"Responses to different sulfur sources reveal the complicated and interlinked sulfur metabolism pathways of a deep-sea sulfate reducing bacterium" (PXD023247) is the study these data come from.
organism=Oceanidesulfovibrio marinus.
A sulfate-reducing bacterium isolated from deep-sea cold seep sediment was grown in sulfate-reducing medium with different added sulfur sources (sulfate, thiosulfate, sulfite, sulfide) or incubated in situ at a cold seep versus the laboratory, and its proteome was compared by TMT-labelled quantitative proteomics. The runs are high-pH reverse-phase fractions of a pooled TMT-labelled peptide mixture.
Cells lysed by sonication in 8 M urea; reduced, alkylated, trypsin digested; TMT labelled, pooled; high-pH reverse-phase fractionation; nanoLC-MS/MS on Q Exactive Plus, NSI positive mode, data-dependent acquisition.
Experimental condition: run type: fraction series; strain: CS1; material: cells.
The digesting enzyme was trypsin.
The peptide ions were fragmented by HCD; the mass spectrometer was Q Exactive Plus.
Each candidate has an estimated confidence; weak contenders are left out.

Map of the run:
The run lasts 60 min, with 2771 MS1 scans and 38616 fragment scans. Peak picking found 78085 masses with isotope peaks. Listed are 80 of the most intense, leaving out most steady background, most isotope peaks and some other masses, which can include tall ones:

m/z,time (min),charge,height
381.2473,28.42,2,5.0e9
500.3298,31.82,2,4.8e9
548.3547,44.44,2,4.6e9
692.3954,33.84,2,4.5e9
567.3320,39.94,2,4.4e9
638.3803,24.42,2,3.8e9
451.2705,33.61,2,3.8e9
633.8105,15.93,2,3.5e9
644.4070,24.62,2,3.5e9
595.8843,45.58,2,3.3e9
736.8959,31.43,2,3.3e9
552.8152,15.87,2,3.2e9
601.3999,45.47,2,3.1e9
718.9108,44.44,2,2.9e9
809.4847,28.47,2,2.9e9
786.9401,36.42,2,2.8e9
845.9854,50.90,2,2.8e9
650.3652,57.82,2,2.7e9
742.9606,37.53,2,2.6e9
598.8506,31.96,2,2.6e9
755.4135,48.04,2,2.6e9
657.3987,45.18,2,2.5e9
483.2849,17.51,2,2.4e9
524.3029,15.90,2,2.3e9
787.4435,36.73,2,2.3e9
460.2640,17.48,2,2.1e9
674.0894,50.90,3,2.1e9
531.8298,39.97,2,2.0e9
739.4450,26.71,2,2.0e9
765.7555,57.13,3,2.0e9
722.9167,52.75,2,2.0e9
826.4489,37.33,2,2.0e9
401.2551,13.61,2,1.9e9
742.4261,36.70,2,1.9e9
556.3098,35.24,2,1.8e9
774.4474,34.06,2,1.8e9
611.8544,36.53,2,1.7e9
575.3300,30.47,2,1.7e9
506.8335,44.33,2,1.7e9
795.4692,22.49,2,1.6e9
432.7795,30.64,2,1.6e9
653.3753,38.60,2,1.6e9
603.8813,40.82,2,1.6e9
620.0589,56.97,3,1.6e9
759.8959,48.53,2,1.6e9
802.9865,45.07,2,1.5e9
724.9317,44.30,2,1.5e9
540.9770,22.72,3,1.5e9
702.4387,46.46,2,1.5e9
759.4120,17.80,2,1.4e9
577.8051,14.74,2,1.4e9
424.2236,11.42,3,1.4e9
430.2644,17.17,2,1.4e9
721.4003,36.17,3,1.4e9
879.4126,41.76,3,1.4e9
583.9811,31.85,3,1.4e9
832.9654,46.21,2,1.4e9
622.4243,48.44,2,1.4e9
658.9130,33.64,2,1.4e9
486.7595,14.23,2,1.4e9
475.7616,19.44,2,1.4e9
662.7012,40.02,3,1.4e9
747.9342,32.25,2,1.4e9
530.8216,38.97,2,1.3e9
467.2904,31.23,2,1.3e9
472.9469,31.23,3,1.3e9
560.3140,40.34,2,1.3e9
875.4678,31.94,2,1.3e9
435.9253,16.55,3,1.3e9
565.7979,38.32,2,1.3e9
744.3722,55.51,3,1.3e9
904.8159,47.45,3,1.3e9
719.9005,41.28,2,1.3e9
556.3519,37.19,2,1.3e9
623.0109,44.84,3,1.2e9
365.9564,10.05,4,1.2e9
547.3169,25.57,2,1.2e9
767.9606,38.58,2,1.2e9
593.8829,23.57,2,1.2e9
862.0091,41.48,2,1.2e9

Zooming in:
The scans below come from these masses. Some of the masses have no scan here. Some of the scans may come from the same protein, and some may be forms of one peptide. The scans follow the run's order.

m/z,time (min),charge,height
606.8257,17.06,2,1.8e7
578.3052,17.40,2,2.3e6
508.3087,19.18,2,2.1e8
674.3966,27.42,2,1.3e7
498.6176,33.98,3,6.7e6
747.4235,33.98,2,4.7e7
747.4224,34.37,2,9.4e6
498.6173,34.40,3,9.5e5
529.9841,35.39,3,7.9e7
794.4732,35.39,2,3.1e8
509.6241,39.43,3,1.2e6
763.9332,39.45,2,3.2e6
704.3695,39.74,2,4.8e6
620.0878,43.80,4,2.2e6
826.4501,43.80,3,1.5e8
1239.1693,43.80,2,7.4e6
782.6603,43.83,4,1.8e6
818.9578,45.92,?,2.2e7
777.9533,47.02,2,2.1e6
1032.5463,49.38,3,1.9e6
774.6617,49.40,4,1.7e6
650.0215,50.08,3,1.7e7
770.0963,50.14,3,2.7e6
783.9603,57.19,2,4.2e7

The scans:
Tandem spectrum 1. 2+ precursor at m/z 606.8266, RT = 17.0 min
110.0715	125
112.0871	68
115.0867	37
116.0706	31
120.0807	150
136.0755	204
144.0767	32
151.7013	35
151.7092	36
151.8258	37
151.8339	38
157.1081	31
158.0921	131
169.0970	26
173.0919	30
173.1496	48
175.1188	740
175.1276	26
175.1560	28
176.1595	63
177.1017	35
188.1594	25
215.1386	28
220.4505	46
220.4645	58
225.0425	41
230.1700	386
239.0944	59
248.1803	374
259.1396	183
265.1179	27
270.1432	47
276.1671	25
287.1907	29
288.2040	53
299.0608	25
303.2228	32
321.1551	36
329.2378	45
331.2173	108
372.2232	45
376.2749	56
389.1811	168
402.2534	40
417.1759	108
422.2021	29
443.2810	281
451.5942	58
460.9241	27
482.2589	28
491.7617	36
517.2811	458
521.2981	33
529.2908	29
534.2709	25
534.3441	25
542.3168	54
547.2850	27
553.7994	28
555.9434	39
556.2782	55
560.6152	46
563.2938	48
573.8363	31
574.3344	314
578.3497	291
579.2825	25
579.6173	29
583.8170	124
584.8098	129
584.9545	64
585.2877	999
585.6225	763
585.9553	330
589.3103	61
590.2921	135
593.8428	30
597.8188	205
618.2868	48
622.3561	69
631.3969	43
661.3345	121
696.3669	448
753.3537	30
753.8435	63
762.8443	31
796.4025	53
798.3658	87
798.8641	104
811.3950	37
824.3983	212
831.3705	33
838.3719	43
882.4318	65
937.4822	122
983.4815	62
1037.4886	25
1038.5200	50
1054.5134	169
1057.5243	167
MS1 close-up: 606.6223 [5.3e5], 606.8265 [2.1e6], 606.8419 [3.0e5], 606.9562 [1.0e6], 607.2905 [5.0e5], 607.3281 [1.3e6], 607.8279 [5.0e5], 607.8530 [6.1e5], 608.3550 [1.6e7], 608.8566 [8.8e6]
Assignments: 112.0871 immonium R-NH3 | 136.0755 immonium Y | 157.1081 y1-H2O | 158.0921 y1-NH3 | 175.1188 y1 | 230.1700 intact tag | 259.1396 y2-NH3 | 276.1671 y2 | 303.2228 a1 | 331.2173 b1 | 372.2232 y3-NH3 | 402.2534 b2 | 517.2811 b3 | 597.8188 precursor-H2O++ | 661.3345 b5 | 696.3669 y6 | 796.4025 a6 | 811.3950 y7 | 824.3983 b6 | 882.4318 y8 | 937.4822 b7 | 1038.5200 b8
Best hit: (+229.16)-TAN(+0.98)SGYLTR (almost certain)
Source protein: DNA-directed RNA polymerase subunit beta' (rpoC, A0A6P1ZI03)

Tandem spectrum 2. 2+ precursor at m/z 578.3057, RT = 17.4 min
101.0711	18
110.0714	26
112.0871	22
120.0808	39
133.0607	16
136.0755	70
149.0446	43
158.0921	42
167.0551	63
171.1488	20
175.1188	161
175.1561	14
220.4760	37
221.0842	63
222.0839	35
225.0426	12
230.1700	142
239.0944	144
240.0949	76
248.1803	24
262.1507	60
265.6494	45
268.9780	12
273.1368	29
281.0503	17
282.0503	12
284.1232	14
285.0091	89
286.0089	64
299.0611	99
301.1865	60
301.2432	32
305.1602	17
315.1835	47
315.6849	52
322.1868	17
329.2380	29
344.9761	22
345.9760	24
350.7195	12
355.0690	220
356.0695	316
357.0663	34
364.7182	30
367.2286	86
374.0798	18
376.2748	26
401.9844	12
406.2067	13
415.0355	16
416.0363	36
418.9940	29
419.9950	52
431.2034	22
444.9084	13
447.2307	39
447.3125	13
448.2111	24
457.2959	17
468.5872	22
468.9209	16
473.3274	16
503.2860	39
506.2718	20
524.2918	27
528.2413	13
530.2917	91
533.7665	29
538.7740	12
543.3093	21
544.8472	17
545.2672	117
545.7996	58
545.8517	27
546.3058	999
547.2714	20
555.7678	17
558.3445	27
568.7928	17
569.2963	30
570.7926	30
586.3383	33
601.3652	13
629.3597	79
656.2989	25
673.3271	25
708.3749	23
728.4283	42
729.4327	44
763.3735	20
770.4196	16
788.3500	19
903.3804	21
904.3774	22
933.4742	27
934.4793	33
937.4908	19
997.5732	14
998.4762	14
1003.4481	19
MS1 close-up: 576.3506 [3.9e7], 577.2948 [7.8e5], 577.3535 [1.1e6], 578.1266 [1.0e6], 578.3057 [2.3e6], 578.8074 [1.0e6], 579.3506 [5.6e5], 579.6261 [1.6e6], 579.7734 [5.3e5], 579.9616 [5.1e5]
Assignments: 101.0711 immonium Q | 112.0871 immonium R-NH3 | 120.0808 immonium F | 158.0921 y1-NH3 | 175.1188 y1 | 230.1700 intact tag | 301.2432 a1 | 305.1602 y2-NH3 | 322.1868 y2 | 329.2380 b1 | 406.2067 y3-NH3 | 457.2959 b2 | 506.2718 y4-CH4SO | 546.3058 precursor-CH4SO++ | 558.3445 a3 | 569.2963 precursor-H2O++ | 586.3383 b3 | 763.3735 y6-CH4SO | 770.4196 b5-CH4SO
Best hit: (+229.16)-VQEM(+15.99)TFR (about even)
Source protein: Zinc metalloprotease (rseP, A0A6P1ZPC7), if the peptide is right

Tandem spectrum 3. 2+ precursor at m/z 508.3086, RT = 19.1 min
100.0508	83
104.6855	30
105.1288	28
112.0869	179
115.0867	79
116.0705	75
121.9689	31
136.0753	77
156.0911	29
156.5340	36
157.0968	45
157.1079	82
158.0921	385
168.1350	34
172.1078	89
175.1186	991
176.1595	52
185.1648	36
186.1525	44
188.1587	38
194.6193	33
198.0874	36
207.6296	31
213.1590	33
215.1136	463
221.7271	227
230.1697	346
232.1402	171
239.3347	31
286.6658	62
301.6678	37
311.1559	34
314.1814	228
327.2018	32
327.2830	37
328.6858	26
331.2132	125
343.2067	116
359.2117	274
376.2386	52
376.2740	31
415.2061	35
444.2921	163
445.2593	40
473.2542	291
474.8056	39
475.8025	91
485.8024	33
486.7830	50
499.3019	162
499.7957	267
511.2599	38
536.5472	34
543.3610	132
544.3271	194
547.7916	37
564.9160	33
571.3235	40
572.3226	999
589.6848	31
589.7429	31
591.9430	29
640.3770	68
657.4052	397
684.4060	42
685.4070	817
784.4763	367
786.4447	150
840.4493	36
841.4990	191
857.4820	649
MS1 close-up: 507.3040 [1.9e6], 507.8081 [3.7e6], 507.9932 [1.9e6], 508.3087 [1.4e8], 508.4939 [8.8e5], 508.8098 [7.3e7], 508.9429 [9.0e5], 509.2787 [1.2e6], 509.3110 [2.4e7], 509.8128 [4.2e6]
Assignments: 112.0869 immonium R-NH3 | 157.0968 internal VG | 157.1079 y1-H2O | 158.0921 y1-NH3 | 175.1186 y1 | 185.1648 internal VI-CO | 213.1590 internal VI | 215.1136 y2-NH3 | 230.1697 intact tag | 232.1402 y2 | 314.1814 y3-NH3 | 327.2018 internal NVI | 359.2117 b1 | 444.2921 y4 | 445.2593 a2 | 473.2542 b2 | 499.3019 precursor-H2O++ | 499.7957 precursor-NH3++ | 543.3610 y5 | 544.3271 a3 | 572.3226 b3 | 640.3770 y6-NH3 | 657.4052 y6 | 685.4070 b4 | 784.4763 b5 | 841.4990 b6
Best hit: (+229.16)-ENVIVGR (highly likely) or (+229.16)-ENVLVGR (less likely)
The I/L forms fit the peaks equally well.
Source protein: DNA-directed RNA polymerase subunit beta' (rpoC, A0A6P1ZI03)

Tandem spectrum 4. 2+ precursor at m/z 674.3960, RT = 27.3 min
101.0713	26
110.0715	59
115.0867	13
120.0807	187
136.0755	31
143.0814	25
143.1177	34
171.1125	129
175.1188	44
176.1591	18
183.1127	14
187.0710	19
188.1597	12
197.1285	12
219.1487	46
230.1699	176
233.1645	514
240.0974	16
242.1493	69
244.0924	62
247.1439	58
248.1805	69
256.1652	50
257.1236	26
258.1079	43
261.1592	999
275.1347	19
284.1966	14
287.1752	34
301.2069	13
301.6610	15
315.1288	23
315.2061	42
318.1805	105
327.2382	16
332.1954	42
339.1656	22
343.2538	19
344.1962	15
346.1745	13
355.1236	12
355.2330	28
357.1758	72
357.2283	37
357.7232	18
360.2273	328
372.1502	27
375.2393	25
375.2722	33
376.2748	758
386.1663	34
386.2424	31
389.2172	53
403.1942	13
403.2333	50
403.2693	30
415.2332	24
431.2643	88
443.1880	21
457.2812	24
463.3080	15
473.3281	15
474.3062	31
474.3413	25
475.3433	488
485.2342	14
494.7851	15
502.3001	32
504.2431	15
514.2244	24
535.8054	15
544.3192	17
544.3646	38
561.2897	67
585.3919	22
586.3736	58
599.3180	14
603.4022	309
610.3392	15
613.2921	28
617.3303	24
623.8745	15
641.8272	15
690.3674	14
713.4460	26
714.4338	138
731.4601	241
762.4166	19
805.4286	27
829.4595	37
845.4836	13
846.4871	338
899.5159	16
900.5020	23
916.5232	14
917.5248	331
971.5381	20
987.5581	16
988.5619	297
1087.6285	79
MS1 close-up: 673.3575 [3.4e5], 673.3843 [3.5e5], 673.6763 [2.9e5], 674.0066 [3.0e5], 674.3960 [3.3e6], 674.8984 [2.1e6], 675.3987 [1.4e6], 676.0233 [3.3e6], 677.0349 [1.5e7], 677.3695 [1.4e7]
Assignments: 101.0713 immonium Q | 115.0867 internal AA-CO | 120.0807 immonium F | 143.0814 internal AA | 143.1177 internal VA-CO | 171.1125 internal VA | 187.0710 internal AD | 219.1487 internal FV-CO | 230.1699 intact tag | 233.1645 a2 | 242.1493 internal VAA | 244.0924 internal DQ | 247.1439 internal FV | 257.1236 internal QQ | 258.1079 internal AAD | 261.1592 b2 | 315.1288 internal ADQ | 318.1805 internal FVA | 357.1758 internal VAAD | 360.2273 b3 | 372.1502 internal DQQ | 376.2748 y1 | 386.1663 internal AADQ | 389.2172 internal FVAA | 403.2693 a4 | 415.2332 y5-NH3++ | 431.2643 b4 | 443.1880 internal ADQQ | 474.3062 a5 | 475.3433 y2 | 494.7851 y7++ | 502.3001 b5 | 535.8054 y8-NH3++ | 544.3192 y8++ | 585.3919 y3-H2O | 586.3736 y3-NH3 | 599.3180 b6-H2O | 603.4022 y3 | 617.3303 b6 | 713.4460 y4-H2O | 714.4338 y4-NH3 | 731.4601 y4 | 829.4595 y5-NH3 | 846.4871 y5 | 899.5159 y6-H2O | 900.5020 y6-NH3 | 917.5248 y6 | 971.5381 y7-NH3 | 988.5619 y7 | 1087.6285 y8
Best hit: LFVAADQQVK(+229.16) (almost certain)
Source protein: DNA-directed RNA polymerase subunit beta' (rpoC, A0A6P1ZI03)

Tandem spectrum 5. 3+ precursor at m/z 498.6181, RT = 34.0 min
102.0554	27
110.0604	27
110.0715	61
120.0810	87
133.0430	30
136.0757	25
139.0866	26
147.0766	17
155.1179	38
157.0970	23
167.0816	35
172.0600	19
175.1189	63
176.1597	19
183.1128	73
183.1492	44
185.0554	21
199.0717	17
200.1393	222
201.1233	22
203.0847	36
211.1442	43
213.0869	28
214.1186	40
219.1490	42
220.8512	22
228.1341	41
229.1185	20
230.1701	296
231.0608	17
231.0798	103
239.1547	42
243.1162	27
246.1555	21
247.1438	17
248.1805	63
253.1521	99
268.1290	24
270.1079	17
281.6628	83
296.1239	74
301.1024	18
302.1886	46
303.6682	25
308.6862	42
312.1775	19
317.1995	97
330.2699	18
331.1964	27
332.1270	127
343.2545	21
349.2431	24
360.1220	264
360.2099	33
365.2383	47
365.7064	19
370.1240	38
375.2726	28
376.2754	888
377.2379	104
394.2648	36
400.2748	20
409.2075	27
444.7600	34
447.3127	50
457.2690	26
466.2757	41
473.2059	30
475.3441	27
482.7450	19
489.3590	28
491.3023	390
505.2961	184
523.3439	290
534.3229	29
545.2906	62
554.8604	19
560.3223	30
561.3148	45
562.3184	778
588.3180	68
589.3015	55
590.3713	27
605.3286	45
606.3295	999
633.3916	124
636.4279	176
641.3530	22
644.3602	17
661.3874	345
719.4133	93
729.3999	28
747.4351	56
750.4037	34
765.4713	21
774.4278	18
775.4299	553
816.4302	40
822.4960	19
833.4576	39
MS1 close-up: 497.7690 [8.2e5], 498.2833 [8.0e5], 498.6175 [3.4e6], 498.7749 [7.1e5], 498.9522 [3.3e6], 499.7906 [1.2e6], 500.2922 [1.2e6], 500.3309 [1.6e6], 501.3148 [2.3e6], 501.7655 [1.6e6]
Assignments: 120.0810 immonium F | 157.0970 internal GV | 200.1393 internal NI-CO | 201.1233 internal IN(+0.98)-CO | 214.1186 internal VN | 228.1341 internal NI | 229.1185 internal IN(+0.98) | 230.1701 intact tag | 231.0608 internal N(+0.98)D | 246.1555 y2++ | 303.6682 y3++ | 349.2431 a1 | 360.2099 y4++ | 376.2754 y1 | 377.2379 b1 | 491.3023 y2 | 505.2961 b2 | 534.3229 a3 | 545.2906 b3-NH3 | 562.3184 b3 | 588.3180 y3-H2O | 589.3015 y3-NH3 | 606.3295 y3 | 633.3916 a4 | 644.3602 b4-NH3 | 661.3874 b4 | 719.4133 y4 | 747.4351 a5 | 775.4299 b5 | 816.4302 y5-NH3 | 833.4576 y5
Best hit: (+229.16)-FQGVNIN(+0.98)DK(+229.16) (almost certain)
Source protein: DNA-directed RNA polymerase subunit beta' (rpoC, A0A6P1ZI03)

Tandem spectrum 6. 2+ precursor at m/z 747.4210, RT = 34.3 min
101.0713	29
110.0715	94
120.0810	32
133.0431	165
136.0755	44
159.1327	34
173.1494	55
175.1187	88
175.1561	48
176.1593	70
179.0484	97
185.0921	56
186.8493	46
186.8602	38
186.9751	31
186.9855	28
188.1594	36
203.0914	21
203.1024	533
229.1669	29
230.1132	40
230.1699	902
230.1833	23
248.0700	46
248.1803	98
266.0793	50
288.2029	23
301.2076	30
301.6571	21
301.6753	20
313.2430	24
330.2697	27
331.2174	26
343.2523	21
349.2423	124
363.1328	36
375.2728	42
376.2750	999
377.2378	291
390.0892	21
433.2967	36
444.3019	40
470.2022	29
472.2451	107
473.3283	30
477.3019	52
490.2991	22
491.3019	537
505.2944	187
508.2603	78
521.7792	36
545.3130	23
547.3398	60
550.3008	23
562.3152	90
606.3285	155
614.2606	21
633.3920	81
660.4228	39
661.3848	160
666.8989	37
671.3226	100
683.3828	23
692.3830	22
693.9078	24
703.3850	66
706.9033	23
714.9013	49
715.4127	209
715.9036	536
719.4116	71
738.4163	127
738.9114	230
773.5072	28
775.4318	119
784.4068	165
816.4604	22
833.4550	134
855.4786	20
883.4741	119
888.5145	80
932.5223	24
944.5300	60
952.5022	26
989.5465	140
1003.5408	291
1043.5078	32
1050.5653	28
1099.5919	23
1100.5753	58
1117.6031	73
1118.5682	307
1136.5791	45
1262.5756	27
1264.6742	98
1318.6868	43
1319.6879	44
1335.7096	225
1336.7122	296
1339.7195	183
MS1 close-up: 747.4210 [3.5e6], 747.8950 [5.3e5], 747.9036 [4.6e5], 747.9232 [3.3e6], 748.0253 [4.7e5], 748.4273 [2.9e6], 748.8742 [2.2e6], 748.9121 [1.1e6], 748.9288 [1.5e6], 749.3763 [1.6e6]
Same neutral mass as scan 5, in a different charge state and at about the same time. Shared peaks include scan 5's b3, b4, b5, y1, y2, y3, y4 and y5.
Assignments: 101.0713 immonium Q | 120.0810 immonium F | 230.1699 intact tag | 349.2423 a1 | 376.2750 y1 | 377.2378 b1 | 477.3019 a2 | 491.3019 y2 | 505.2944 b2 | 550.3008 y8-H2O++ | 562.3152 b3 | 606.3285 y3 | 633.3920 a4 | 661.3848 b4 | 719.4116 y4 | 738.4163 precursor-H2O++ | 738.9114 precursor-NH3++ | 775.4318 b5 | 833.4550 y5 | 888.5145 b6 | 932.5223 y6 | 989.5465 y7 | 1003.5408 b7 | 1099.5919 y8-H2O | 1117.6031 y8 | 1118.5682 b8
Best hit: (+229.16)-FQGVNIN(+0.98)DK(+229.16) (almost certain)
Source protein: DNA-directed RNA polymerase subunit beta' (rpoC, A0A6P1ZI03)

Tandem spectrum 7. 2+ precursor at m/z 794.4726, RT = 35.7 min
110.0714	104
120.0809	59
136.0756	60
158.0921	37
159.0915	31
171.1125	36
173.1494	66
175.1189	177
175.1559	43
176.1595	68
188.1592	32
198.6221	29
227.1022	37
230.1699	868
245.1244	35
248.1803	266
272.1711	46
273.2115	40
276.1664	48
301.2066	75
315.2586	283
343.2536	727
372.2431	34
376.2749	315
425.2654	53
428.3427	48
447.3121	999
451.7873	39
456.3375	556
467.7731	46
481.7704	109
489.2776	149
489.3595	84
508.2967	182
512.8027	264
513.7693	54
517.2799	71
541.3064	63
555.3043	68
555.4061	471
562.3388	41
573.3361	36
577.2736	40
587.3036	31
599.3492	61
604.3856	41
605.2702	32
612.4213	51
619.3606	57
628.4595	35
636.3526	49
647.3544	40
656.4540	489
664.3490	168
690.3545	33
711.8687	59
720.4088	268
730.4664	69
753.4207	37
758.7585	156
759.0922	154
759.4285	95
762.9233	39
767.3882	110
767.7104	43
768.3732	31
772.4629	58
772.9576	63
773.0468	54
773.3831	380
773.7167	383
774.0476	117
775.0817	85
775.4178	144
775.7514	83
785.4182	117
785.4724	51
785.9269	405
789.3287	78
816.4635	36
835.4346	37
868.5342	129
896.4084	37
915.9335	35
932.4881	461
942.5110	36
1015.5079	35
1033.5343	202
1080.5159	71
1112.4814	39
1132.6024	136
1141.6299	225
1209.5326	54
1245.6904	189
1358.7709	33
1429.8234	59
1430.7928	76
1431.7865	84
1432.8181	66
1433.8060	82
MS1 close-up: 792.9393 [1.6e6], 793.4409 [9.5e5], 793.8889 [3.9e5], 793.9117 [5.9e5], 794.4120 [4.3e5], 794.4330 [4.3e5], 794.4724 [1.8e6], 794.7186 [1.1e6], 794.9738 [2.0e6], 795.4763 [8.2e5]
Assignments: 230.1699 intact tag | 315.2586 a1 | 343.2536 b1 | 376.2749 y1 | 428.3427 a2 | 447.3121 y2 | 456.3375 b2 | 555.4061 b3 | 562.3388 y3 | 619.3606 y4 | 628.4595 a4 | 656.4540 b4 | 720.4088 y5 | 785.4724 precursor-H2O++ | 835.4346 y6 | 868.5342 b6 | 932.4881 y7 | 1033.5343 y8 | 1132.6024 y9 | 1141.6299 b9 | 1245.6904 y10
Best hit: (+229.16)-IIVTPDTGDAK(+229.16) (almost certain)
Source protein: DNA-directed RNA polymerase subunit beta' (rpoC, A0A6P1ZI03)

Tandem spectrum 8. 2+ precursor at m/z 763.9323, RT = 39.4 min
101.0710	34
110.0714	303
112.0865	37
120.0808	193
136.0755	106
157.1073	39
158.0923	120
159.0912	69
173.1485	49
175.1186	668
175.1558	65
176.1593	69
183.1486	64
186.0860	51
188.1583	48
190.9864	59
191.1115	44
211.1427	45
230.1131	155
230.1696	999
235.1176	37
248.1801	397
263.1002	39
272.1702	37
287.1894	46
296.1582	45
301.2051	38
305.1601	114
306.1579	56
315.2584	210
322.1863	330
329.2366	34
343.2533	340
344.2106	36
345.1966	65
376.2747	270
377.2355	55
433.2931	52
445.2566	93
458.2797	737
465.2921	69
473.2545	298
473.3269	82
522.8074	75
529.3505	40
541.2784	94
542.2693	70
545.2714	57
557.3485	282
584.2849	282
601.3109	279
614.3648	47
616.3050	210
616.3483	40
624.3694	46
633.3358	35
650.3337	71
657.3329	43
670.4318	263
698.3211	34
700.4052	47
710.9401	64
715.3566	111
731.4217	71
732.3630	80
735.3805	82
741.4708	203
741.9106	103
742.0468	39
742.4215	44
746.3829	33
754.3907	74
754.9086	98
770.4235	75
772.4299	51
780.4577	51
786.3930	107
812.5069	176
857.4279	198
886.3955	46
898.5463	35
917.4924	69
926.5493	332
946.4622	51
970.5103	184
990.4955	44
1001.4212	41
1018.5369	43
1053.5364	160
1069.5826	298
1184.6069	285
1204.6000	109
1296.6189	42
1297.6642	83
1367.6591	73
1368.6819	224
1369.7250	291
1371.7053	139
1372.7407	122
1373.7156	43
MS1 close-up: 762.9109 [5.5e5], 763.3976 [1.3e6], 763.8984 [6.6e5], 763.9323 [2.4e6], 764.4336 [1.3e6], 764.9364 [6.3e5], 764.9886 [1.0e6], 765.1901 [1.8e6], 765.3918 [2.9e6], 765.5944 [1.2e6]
Assignments: 112.0865 immonium R-NH3 | 157.1073 y1-H2O | 158.0923 y1-NH3 | 175.1186 y1 | 230.1696 intact tag | 296.1582 internal PPT | 306.1579 y2 | 315.2584 a1 | 343.2533 b1 | 458.2797 b2 | 529.3505 a3 | 557.3485 b3 | 584.2849 y5-NH3 | 601.3109 y5 | 670.4318 b4 | 698.3211 y6-NH3 | 715.3566 y6 | 741.4708 b5 | 786.3930 y7 | 812.5069 b6 | 857.4279 y8 | 926.5493 b7 | 970.5103 y9 | 1069.5826 y10 | 1184.6069 y11
Best hit: (+229.16)-IDVIAANPPTMR (almost certain)
Source protein: Uncharacterized protein (E8L03_05950, A0ABX6ND38)

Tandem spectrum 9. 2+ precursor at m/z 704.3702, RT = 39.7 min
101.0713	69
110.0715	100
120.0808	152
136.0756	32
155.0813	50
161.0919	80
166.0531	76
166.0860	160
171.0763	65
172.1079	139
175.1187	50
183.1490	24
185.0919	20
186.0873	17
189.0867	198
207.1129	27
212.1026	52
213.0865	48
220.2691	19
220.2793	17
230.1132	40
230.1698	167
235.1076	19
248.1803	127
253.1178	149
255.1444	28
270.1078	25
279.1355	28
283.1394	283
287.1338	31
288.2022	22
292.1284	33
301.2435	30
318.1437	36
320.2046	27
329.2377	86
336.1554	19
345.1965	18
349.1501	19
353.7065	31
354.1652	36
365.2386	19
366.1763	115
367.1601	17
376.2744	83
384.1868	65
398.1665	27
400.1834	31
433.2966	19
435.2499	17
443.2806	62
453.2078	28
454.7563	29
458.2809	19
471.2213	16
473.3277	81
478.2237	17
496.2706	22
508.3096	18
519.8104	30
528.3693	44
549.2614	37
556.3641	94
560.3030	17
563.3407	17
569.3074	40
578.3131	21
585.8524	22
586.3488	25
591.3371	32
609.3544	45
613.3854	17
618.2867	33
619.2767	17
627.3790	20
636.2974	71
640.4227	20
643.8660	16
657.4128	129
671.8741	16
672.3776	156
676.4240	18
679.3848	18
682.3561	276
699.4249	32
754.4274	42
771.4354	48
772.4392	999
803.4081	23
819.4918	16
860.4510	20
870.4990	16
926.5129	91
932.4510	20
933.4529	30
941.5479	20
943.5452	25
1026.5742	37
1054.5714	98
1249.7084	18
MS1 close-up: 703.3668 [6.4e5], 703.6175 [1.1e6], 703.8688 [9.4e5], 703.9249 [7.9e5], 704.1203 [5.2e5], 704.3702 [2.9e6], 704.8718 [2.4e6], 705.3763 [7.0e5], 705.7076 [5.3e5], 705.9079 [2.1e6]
Assignments: 101.0713 immonium Q | 120.0808 immonium F | 166.0860 y1 | 230.1698 intact tag | 235.1076 y2-H2O | 253.1178 y2 | 270.1078 internal DPG | 283.1394 internal PGQ | 287.1338 internal GQT | 301.2435 a1 | 329.2377 b1 | 336.1554 y3-H2O | 354.1652 y3 | 384.1868 internal PGQT | 398.1665 internal DPGQ | 443.2806 b2 | 471.2213 internal PGQTS | 528.3693 a3 | 556.3641 b3 | 618.2867 y6-H2O | 619.2767 y6-NH3 | 636.2974 y6 | 657.4128 b4 | 754.4274 b5-H2O | 772.4392 b5 | 926.5129 b7 | 1026.5742 a8 | 1054.5714 b8
Best hit: (+229.16)-VNITDPGQTSF (almost certain)
Source protein: DNA-directed RNA polymerase subunit beta' (rpoC, A0A6P1ZI03)

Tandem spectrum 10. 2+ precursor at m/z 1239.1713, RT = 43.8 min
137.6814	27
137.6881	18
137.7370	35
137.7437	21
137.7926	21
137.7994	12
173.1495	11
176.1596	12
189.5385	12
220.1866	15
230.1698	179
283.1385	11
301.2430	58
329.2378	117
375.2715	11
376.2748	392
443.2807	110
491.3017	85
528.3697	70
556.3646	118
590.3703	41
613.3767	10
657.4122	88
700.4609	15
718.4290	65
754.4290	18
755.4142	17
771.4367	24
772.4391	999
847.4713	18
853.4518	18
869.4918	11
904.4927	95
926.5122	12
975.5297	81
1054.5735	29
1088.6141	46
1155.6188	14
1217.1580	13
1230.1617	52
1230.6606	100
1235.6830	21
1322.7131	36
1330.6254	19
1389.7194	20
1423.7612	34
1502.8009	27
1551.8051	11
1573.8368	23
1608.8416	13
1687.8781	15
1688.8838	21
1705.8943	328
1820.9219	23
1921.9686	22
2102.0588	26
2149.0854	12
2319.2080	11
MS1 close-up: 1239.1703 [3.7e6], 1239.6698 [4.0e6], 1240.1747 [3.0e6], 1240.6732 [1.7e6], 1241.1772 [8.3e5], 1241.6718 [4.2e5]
Compared with scan 9, the neutral mass is about 1069.60 Da heavier. Recurring here: scan 9's b1, b2, b3, b4, b5, b7 and b8. Shifted by that mass: scan 9's y1 to 1235.6830 (y9 here), y2 to 1322.7131 (y10 here), y3 to 1423.7612 (y11 here), y6 to 1705.8943 (y14 here).
Assignments: 230.1698 intact tag | 283.1385 internal PGQ | 301.2430 a1 | 329.2378 b1 | 376.2748 y1 | 443.2807 b2 | 491.3017 y2 | 528.3697 a3 | 556.3646 b3 | 590.3703 y3 | 657.4122 b4 | 718.4290 y4 | 754.4290 b5-H2O | 755.4142 b5-NH3 | 772.4391 b5 | 847.4713 y5 | 853.4518 y14++ | 869.4918 b6 | 904.4927 y6 | 926.5122 b7 | 975.5297 y7 | 1054.5735 b8 | 1088.6141 y8 | 1155.6188 b9 | 1230.1617 precursor-H2O++ | 1230.6606 precursor-NH3++ | 1235.6830 y9 | 1322.7131 y10 | 1389.7194 b11 | 1423.7612 y11 | 1502.8009 b12 | 1573.8368 b13 | 1608.8416 y13 | 1687.8781 y14-H2O | 1688.8838 y14-H2O 13C | 1705.8943 y14 | 1820.9219 y15 | 1921.9686 y16 | 2102.0588 b18 | 2149.0854 y18
Best hit: (+229.16)-VNITDPGQTSFLAGEQVDK(+229.16) (almost certain)
Source protein: DNA-directed RNA polymerase subunit beta' (rpoC, A0A6P1ZI03)

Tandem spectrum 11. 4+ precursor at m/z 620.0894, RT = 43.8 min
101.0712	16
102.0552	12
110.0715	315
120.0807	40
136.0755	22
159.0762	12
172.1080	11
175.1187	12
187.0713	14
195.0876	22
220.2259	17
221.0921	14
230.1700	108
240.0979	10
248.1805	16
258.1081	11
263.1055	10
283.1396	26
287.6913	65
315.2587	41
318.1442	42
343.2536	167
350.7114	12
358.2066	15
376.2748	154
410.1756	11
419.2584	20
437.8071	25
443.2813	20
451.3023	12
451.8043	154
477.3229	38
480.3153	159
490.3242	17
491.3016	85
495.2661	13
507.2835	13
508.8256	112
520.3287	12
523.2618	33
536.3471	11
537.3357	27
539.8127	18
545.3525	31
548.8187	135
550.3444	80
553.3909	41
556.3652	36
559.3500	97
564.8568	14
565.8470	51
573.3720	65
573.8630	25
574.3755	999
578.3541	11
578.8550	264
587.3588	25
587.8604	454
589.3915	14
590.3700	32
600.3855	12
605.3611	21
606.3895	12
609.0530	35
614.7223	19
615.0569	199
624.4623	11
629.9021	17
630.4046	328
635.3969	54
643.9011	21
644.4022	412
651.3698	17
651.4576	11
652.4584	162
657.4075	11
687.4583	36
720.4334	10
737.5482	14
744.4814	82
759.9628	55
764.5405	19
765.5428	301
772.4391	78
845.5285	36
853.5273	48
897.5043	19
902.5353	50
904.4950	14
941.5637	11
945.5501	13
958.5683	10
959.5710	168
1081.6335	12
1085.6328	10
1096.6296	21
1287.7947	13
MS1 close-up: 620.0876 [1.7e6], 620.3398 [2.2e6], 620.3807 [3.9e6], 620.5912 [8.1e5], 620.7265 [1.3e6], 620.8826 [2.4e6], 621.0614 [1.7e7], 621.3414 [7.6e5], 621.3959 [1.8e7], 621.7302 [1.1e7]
The same neutral mass as scan 10, in a different charge state and at about the same time. The peaks in common include scan 10's b2, b3, b4, b5, y1, y2, y3 and y6.
Assignments: 101.0712 immonium Q | 102.0552 immonium E | 120.0807 immonium F | 230.1700 intact tag | 350.7114 y4-H2O++ | 376.2748 y1 | 443.2813 b2 | 491.3016 y2 | 556.3652 b3 | 590.3700 y3 | 657.4075 b4 | 772.4391 b5 | 904.4950 y6
Best hit: (+229.16)-VNITDPGQTSFLAGEQVDK(+229.16) (highly likely)
Source protein: DNA-directed RNA polymerase subunit beta' (rpoC, A0A6P1ZI03)
Likely interfering peptide: (+229.16)-LFVMSGK(+229.16) (2+), giving 490.3242 b2 | 520.3287 y3 | 589.3915 b3 | 651.3698 y4 | 720.4334 b4 | 897.5043 y6

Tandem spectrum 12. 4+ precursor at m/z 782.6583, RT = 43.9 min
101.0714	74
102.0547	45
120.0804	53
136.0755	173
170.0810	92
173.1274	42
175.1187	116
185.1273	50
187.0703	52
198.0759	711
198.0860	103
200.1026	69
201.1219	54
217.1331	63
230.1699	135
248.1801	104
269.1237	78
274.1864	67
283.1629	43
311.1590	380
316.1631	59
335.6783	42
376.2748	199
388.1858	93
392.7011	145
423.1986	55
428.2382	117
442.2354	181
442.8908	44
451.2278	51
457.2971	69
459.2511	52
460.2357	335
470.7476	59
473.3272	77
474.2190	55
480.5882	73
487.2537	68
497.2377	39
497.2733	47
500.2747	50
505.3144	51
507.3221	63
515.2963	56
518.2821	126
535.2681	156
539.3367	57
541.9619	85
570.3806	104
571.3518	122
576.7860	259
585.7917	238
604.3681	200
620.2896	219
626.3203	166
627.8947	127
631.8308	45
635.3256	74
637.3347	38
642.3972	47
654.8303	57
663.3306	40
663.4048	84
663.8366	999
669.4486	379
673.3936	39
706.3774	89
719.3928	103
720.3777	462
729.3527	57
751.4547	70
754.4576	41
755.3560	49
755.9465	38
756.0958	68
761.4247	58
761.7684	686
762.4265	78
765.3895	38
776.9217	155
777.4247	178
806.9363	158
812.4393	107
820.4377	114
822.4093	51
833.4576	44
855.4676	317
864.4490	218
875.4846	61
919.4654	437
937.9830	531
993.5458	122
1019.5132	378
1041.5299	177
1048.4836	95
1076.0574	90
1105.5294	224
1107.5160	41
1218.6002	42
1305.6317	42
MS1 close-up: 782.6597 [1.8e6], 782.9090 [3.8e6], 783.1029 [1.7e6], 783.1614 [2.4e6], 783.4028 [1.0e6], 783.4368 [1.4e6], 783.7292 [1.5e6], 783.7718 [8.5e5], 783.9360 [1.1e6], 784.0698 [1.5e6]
Assignments: 101.0714 immonium Q | 102.0547 immonium E | 175.1187 y1 | 230.1699 intact tag | 335.6783 b4++ | 392.7011 b5++ | 423.1986 y3 | 428.2382 y8-CH4SO++ | 442.2354 b6++ | 451.2278 y8-H2O++ | 460.2357 y8++ | 470.7476 b7++ | 497.2733 internal PGTQL | 535.2681 b8++ | 576.7860 b9-H2O++ | 585.7917 b9++ | 626.3203 b10-H2O++ | 635.3256 b10++ | 654.8303 b11-H2O++ | 663.8366 b11++ | 720.3777 b12++ | 765.3895 y6 | 776.9217 b13++ | 777.4247 b13++ 13C | 812.4393 b14++ | 822.4093 y7 | 855.4676 y8-CH4SO | 919.4654 y8 | 1041.5299 y10-CH4SO | 1105.5294 y10
Best hit: (+229.16)-GHM(+15.99)VNVGETVGIIAAQSIGEPGTQLTM(+15.99)R (almost certain)
Source protein: DNA-directed RNA polymerase subunit beta' (rpoC, A0A6P1ZI03)

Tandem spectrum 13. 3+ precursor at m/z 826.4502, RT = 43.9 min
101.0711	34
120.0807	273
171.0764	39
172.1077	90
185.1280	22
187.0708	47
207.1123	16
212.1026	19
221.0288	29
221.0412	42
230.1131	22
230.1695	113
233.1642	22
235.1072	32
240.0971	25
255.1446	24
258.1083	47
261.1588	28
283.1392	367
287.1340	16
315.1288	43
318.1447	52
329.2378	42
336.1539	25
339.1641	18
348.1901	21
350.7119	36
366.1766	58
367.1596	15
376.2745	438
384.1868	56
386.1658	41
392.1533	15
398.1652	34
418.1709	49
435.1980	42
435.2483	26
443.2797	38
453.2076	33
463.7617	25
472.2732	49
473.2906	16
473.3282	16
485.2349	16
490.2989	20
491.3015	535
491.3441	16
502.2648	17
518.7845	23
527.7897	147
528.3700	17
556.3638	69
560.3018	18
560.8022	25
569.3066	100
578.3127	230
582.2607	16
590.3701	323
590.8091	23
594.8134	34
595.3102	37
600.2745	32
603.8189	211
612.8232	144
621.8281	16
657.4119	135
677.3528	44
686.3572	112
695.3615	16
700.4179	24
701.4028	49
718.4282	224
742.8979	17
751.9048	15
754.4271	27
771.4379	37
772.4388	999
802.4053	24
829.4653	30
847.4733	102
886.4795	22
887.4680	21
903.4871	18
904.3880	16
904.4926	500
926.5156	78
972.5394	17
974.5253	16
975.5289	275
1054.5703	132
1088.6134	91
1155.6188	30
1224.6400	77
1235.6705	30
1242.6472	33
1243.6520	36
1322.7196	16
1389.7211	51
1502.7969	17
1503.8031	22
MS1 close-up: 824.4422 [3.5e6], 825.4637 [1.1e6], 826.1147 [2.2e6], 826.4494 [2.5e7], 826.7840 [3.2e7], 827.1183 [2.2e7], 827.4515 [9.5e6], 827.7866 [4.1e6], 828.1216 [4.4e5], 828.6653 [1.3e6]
Same neutral mass as scan 11, at another charge and at about the same time. Recurring here: scan 11's b2, b3, b4, b5, y1, y2, y3 and y6.
Assignments: 101.0711 immonium Q | 120.0807 immonium F | 185.1280 internal LA | 187.0708 internal GE | 207.1123 internal SF-CO | 212.1026 internal QT-H2O | 230.1131 internal QT | 230.1695 intact tag | 233.1642 internal FL-CO | 235.1072 internal SF | 240.0971 internal EQ-H2O | 258.1083 internal EQ | 261.1588 internal FL | 283.1392 internal PGQ | 287.1340 internal GQT | 315.1288 internal GEQ | 318.1447 internal TSF-H2O | 329.2378 b1 | 336.1539 internal TSF | 348.1901 internal SFL | 350.7119 y4-H2O++ | 376.2745 y1 | 384.1868 internal PGQT | 386.1658 internal AGEQ | 398.1652 internal DPGQ | 443.2797 b2 | 473.2906 y2-H2O | 491.3015 y2 | 528.3700 a3 | 556.3638 b3 | 590.3701 y3 | 657.4119 b4 | 700.4179 y4-H2O | 701.4028 y4-NH3 | 718.4282 y4 | 754.4271 b5-H2O | 772.4388 b5 | 829.4653 y5-H2O | 847.4733 y5 | 886.4795 y6-H2O | 887.4680 y6-NH3 | 904.4926 y6 | 926.5156 b7 | 975.5289 y7 | 1054.5703 b8 | 1088.6134 y8 | 1155.6188 b9 | 1224.6400 b10-H2O | 1235.6705 y9 | 1242.6472 b10 | 1243.6520 b10 13C | 1322.7196 y10 | 1389.7211 b11 | 1502.7969 b12 | 1503.8031 b12 13C
Best hit: (+229.16)-VNITDPGQTSFLAGEQVDK(+229.16) (almost certain)
Source protein: DNA-directed RNA polymerase subunit beta' (rpoC, A0A6P1ZI03)

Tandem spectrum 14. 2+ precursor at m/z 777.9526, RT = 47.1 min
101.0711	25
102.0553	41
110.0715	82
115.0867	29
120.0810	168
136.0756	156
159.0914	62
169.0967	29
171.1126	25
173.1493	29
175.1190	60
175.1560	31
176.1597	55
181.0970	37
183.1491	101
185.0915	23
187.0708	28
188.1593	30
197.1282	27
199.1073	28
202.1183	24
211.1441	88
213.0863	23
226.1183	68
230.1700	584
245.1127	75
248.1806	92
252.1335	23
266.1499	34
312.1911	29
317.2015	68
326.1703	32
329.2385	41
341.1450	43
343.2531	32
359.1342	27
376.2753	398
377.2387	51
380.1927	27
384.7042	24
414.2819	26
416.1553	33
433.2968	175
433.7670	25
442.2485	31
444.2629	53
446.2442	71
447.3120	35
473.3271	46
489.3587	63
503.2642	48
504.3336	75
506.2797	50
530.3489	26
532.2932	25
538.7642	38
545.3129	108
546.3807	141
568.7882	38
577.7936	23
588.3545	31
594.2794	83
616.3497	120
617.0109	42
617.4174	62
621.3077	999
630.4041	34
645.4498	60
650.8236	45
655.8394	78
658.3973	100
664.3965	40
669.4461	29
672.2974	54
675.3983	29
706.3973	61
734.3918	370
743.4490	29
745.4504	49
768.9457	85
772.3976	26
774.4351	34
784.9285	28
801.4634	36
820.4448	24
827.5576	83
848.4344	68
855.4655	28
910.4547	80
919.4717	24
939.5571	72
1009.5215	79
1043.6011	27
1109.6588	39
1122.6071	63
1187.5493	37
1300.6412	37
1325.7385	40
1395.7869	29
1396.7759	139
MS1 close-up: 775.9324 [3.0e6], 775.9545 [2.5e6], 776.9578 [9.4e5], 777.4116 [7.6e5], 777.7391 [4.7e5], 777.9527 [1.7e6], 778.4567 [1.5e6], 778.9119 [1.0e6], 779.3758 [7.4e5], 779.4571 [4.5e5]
Assignments: 102.0553 immonium E | 136.0756 immonium Y | 230.1700 intact tag | 317.2015 b1 | 376.2753 y1 | 433.2968 y2 | 446.2442 b2 | 503.2642 b3 | 546.3807 y3 | 588.3545 a4 | 616.3497 b4 | 645.4498 y4 | 768.9457 precursor-H2O++ | 910.4547 b6 | 939.5571 y6 | 1009.5215 b7 | 1109.6588 y8 | 1122.6071 b8
Best hit: (+229.16)-SEGLYMVLGK(+229.16) (almost certain)
Source protein: DNA-directed RNA polymerase subunit beta' (rpoC, A0A6P1ZI03)

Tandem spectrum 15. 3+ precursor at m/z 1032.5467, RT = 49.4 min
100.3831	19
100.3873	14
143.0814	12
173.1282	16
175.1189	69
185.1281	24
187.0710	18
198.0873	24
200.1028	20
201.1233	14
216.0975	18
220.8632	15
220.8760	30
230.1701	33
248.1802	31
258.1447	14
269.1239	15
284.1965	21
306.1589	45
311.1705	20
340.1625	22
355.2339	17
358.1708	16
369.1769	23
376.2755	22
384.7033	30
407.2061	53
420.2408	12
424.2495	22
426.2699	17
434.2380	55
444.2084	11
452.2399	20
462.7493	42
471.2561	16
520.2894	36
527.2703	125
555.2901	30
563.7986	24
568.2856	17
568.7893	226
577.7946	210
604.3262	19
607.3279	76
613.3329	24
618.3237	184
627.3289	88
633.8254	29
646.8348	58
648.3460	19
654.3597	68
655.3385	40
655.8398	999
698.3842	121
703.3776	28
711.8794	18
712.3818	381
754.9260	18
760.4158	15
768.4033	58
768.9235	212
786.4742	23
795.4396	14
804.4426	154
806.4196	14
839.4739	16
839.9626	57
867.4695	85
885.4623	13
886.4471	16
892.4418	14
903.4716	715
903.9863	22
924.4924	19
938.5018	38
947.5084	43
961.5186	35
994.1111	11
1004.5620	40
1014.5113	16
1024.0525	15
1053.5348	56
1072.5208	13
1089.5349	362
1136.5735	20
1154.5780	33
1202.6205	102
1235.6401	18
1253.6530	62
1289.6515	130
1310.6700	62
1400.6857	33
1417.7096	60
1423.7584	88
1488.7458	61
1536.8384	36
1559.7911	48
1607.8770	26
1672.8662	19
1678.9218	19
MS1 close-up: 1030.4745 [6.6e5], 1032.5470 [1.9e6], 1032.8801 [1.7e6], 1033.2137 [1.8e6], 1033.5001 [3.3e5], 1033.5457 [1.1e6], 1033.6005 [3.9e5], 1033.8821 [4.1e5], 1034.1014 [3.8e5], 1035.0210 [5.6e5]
Assignments: 143.0814 internal AA | 173.1282 internal TV-CO | 175.1189 y1 | 185.1281 internal IA | 187.0710 internal GE | 198.0873 internal QS-H2O | 200.1028 internal AQ | 201.1233 internal TV | 216.0975 internal QS | 230.1701 intact tag | 258.1447 internal TVG | 284.1965 internal GII | 306.1589 y2 | 355.2339 internal GIIA | 358.1708 internal AAQS | 384.7033 b5++ | 407.2061 y3 | 424.2495 b2 | 434.2380 b6++ | 452.2399 y8++ | 462.7493 b7++ | 520.2894 y4 | 527.2703 b8++ | 555.2901 b3 | 568.7893 b9-H2O++ | 577.7946 b9++ | 618.3237 b10-H2O++ | 627.3289 b10++ | 646.8348 b11-H2O++ | 648.3460 y5 | 654.3597 b4 | 655.8398 b11++ | 703.3776 b12-H2O++ | 712.3818 b12++ | 760.4158 b13-NH3++ | 768.4033 b5 | 768.9235 b13++ | 795.4396 b14-H2O++ | 804.4426 b14++ | 806.4196 y7 | 839.4739 a6 | 839.9626 b15++ | 867.4695 b6 | 885.4623 y8-H2O | 886.4471 y8-NH3 | 903.4716 y8 | 903.9863 b16++ | 924.4924 b7 | 938.5018 b17-H2O++ | 947.5084 b17++ | 1014.5113 y9-H2O | 1024.0525 b19-NH3++ | 1053.5348 b8 | 1089.5349 y10 | 1136.5735 b9-H2O | 1154.5780 b9 | 1202.6205 y11 | 1235.6401 b10-H2O | 1253.6530 b10 | 1289.6515 y12 | 1310.6700 b11 | 1400.6857 y13-NH3 | 1417.7096 y13 | 1423.7584 b12 | 1488.7458 y14 | 1536.8384 b13 | 1559.7911 y15 | 1607.8770 b14 | 1672.8662 y16 | 1678.9218 b15
Best hit: (+229.16)-GHMVNVGETVGIIAAQSIGEPGTQLTMR (almost certain)
Source protein: DNA-directed RNA polymerase subunit beta' (rpoC, A0A6P1ZI03)

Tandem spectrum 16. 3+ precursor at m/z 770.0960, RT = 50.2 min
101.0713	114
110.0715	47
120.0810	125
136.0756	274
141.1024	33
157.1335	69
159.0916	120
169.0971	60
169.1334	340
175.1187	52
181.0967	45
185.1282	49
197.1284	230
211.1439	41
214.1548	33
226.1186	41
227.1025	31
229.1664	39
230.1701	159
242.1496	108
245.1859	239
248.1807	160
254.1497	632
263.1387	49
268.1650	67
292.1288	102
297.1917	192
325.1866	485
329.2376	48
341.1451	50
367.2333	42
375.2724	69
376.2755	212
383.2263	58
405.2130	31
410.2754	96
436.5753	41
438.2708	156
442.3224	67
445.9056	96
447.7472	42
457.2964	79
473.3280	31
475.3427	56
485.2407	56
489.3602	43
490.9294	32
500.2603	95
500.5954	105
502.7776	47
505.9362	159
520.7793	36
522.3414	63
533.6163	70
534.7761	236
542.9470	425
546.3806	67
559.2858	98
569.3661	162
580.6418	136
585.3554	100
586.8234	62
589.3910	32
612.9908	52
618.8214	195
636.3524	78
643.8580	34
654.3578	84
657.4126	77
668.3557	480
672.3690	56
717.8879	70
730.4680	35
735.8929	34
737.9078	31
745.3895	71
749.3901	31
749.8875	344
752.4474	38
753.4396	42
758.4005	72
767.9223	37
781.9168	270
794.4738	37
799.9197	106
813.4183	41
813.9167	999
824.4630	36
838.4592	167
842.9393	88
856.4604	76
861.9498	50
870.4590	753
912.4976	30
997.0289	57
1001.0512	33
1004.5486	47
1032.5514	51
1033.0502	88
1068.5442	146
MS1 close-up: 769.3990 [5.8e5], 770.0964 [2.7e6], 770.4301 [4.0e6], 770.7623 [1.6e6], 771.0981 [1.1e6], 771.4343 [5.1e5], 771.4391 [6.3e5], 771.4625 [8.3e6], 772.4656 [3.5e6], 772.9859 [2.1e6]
Assignments: 101.0713 immonium Q | 110.0715 immonium H | 136.0756 immonium Y | 230.1701 intact tag | 242.1496 internal GAI | 245.1859 y2 | 254.1497 internal PVG | 268.1650 internal VPA | 325.1866 internal PVGA | 367.2333 internal VPAV | 405.2130 internal YQL | 438.2708 internal QLPV | 485.2407 b6++ | 534.7761 b7++ | 559.2858 internal PAVYQ | 569.3661 y6 | 618.8214 b9++ | 668.3557 b10++ | 672.3690 internal PAVYQL | 745.3895 b4 | 749.8875 b11++ | 813.9167 b12++ | 861.9498 b13-NH3++ | 870.4590 b13++ | 997.0289 b16++ | 1004.5486 b7-CH4SO | 1032.5514 b17++ | 1033.0502 b17++ 13C | 1068.5442 b7
Best hit: (+229.16)-M(+15.99)RPDSHVPAVYQLPVGAIL (almost certain)
Source protein: DNA-directed RNA polymerase subunit beta' (rpoC, A0A6P1ZI03)

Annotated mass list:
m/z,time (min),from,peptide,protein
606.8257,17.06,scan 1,(+229.16)-TAN(+0.98)SGYLTR,rpoC
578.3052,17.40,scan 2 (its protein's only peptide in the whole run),(+229.16)-VQEM(+15.99)TFR (uncertain),"rseP, if the peptide is right (rests on one peptide)"
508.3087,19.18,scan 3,(+229.16)-ENVIVGR,rpoC
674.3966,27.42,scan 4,LFVAADQQVK(+229.16),rpoC
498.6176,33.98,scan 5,(+229.16)-FQGVNIN(+0.98)DK(+229.16),rpoC
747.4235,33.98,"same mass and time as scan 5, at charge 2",(+229.16)-FQGVNIN(+0.98)DK(+229.16),rpoC
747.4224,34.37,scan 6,(+229.16)-FQGVNIN(+0.98)DK(+229.16),rpoC
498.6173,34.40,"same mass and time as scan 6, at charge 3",(+229.16)-FQGVNIN(+0.98)DK(+229.16),rpoC
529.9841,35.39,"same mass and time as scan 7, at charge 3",(+229.16)-IIVTPDTGDAK(+229.16),rpoC
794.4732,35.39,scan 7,(+229.16)-IIVTPDTGDAK(+229.16),rpoC
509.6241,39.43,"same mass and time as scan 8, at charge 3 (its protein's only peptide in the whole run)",(+229.16)-IDVIAANPPTMR,Uncharacterized protein (A0ABX6ND38) (rests on one peptide)
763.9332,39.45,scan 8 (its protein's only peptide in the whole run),(+229.16)-IDVIAANPPTMR,Uncharacterized protein (A0ABX6ND38) (rests on one peptide)
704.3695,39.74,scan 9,(+229.16)-VNITDPGQTSF,rpoC
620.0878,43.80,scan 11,(+229.16)-VNITDPGQTSFLAGEQVDK(+229.16),rpoC
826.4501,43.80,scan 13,(+229.16)-VNITDPGQTSFLAGEQVDK(+229.16),rpoC
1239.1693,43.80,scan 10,(+229.16)-VNITDPGQTSFLAGEQVDK(+229.16),rpoC
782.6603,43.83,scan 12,(+229.16)-GHM(+15.99)VNVGETVGIIAAQSIGEPGTQLTM(+15.99)R,rpoC
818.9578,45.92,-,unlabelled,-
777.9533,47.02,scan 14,(+229.16)-SEGLYMVLGK(+229.16),rpoC
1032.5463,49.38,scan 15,(+229.16)-GHMVNVGETVGIIAAQSIGEPGTQLTMR,rpoC
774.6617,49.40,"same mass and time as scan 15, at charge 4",(+229.16)-GHMVNVGETVGIIAAQSIGEPGTQLTMR,rpoC
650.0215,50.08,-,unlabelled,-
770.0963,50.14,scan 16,(+229.16)-M(+15.99)RPDSHVPAVYQLPVGAIL,rpoC
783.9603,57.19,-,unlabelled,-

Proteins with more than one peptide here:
- Scans 1, 3, 4, 5, 6, 7, 9, 10, 11, 12, 13, 14, 15 and 16: 10 peptides of DNA-directed RNA polymerase subunit beta' (rpoC, A0A6P1ZI03). These scans cover residues 784-792, 900-927, 963-972, 997-1006, 1078-1096, 1164-1174, 1231-1239, 1252-1270 and 1337-1343 of its 1384 residues.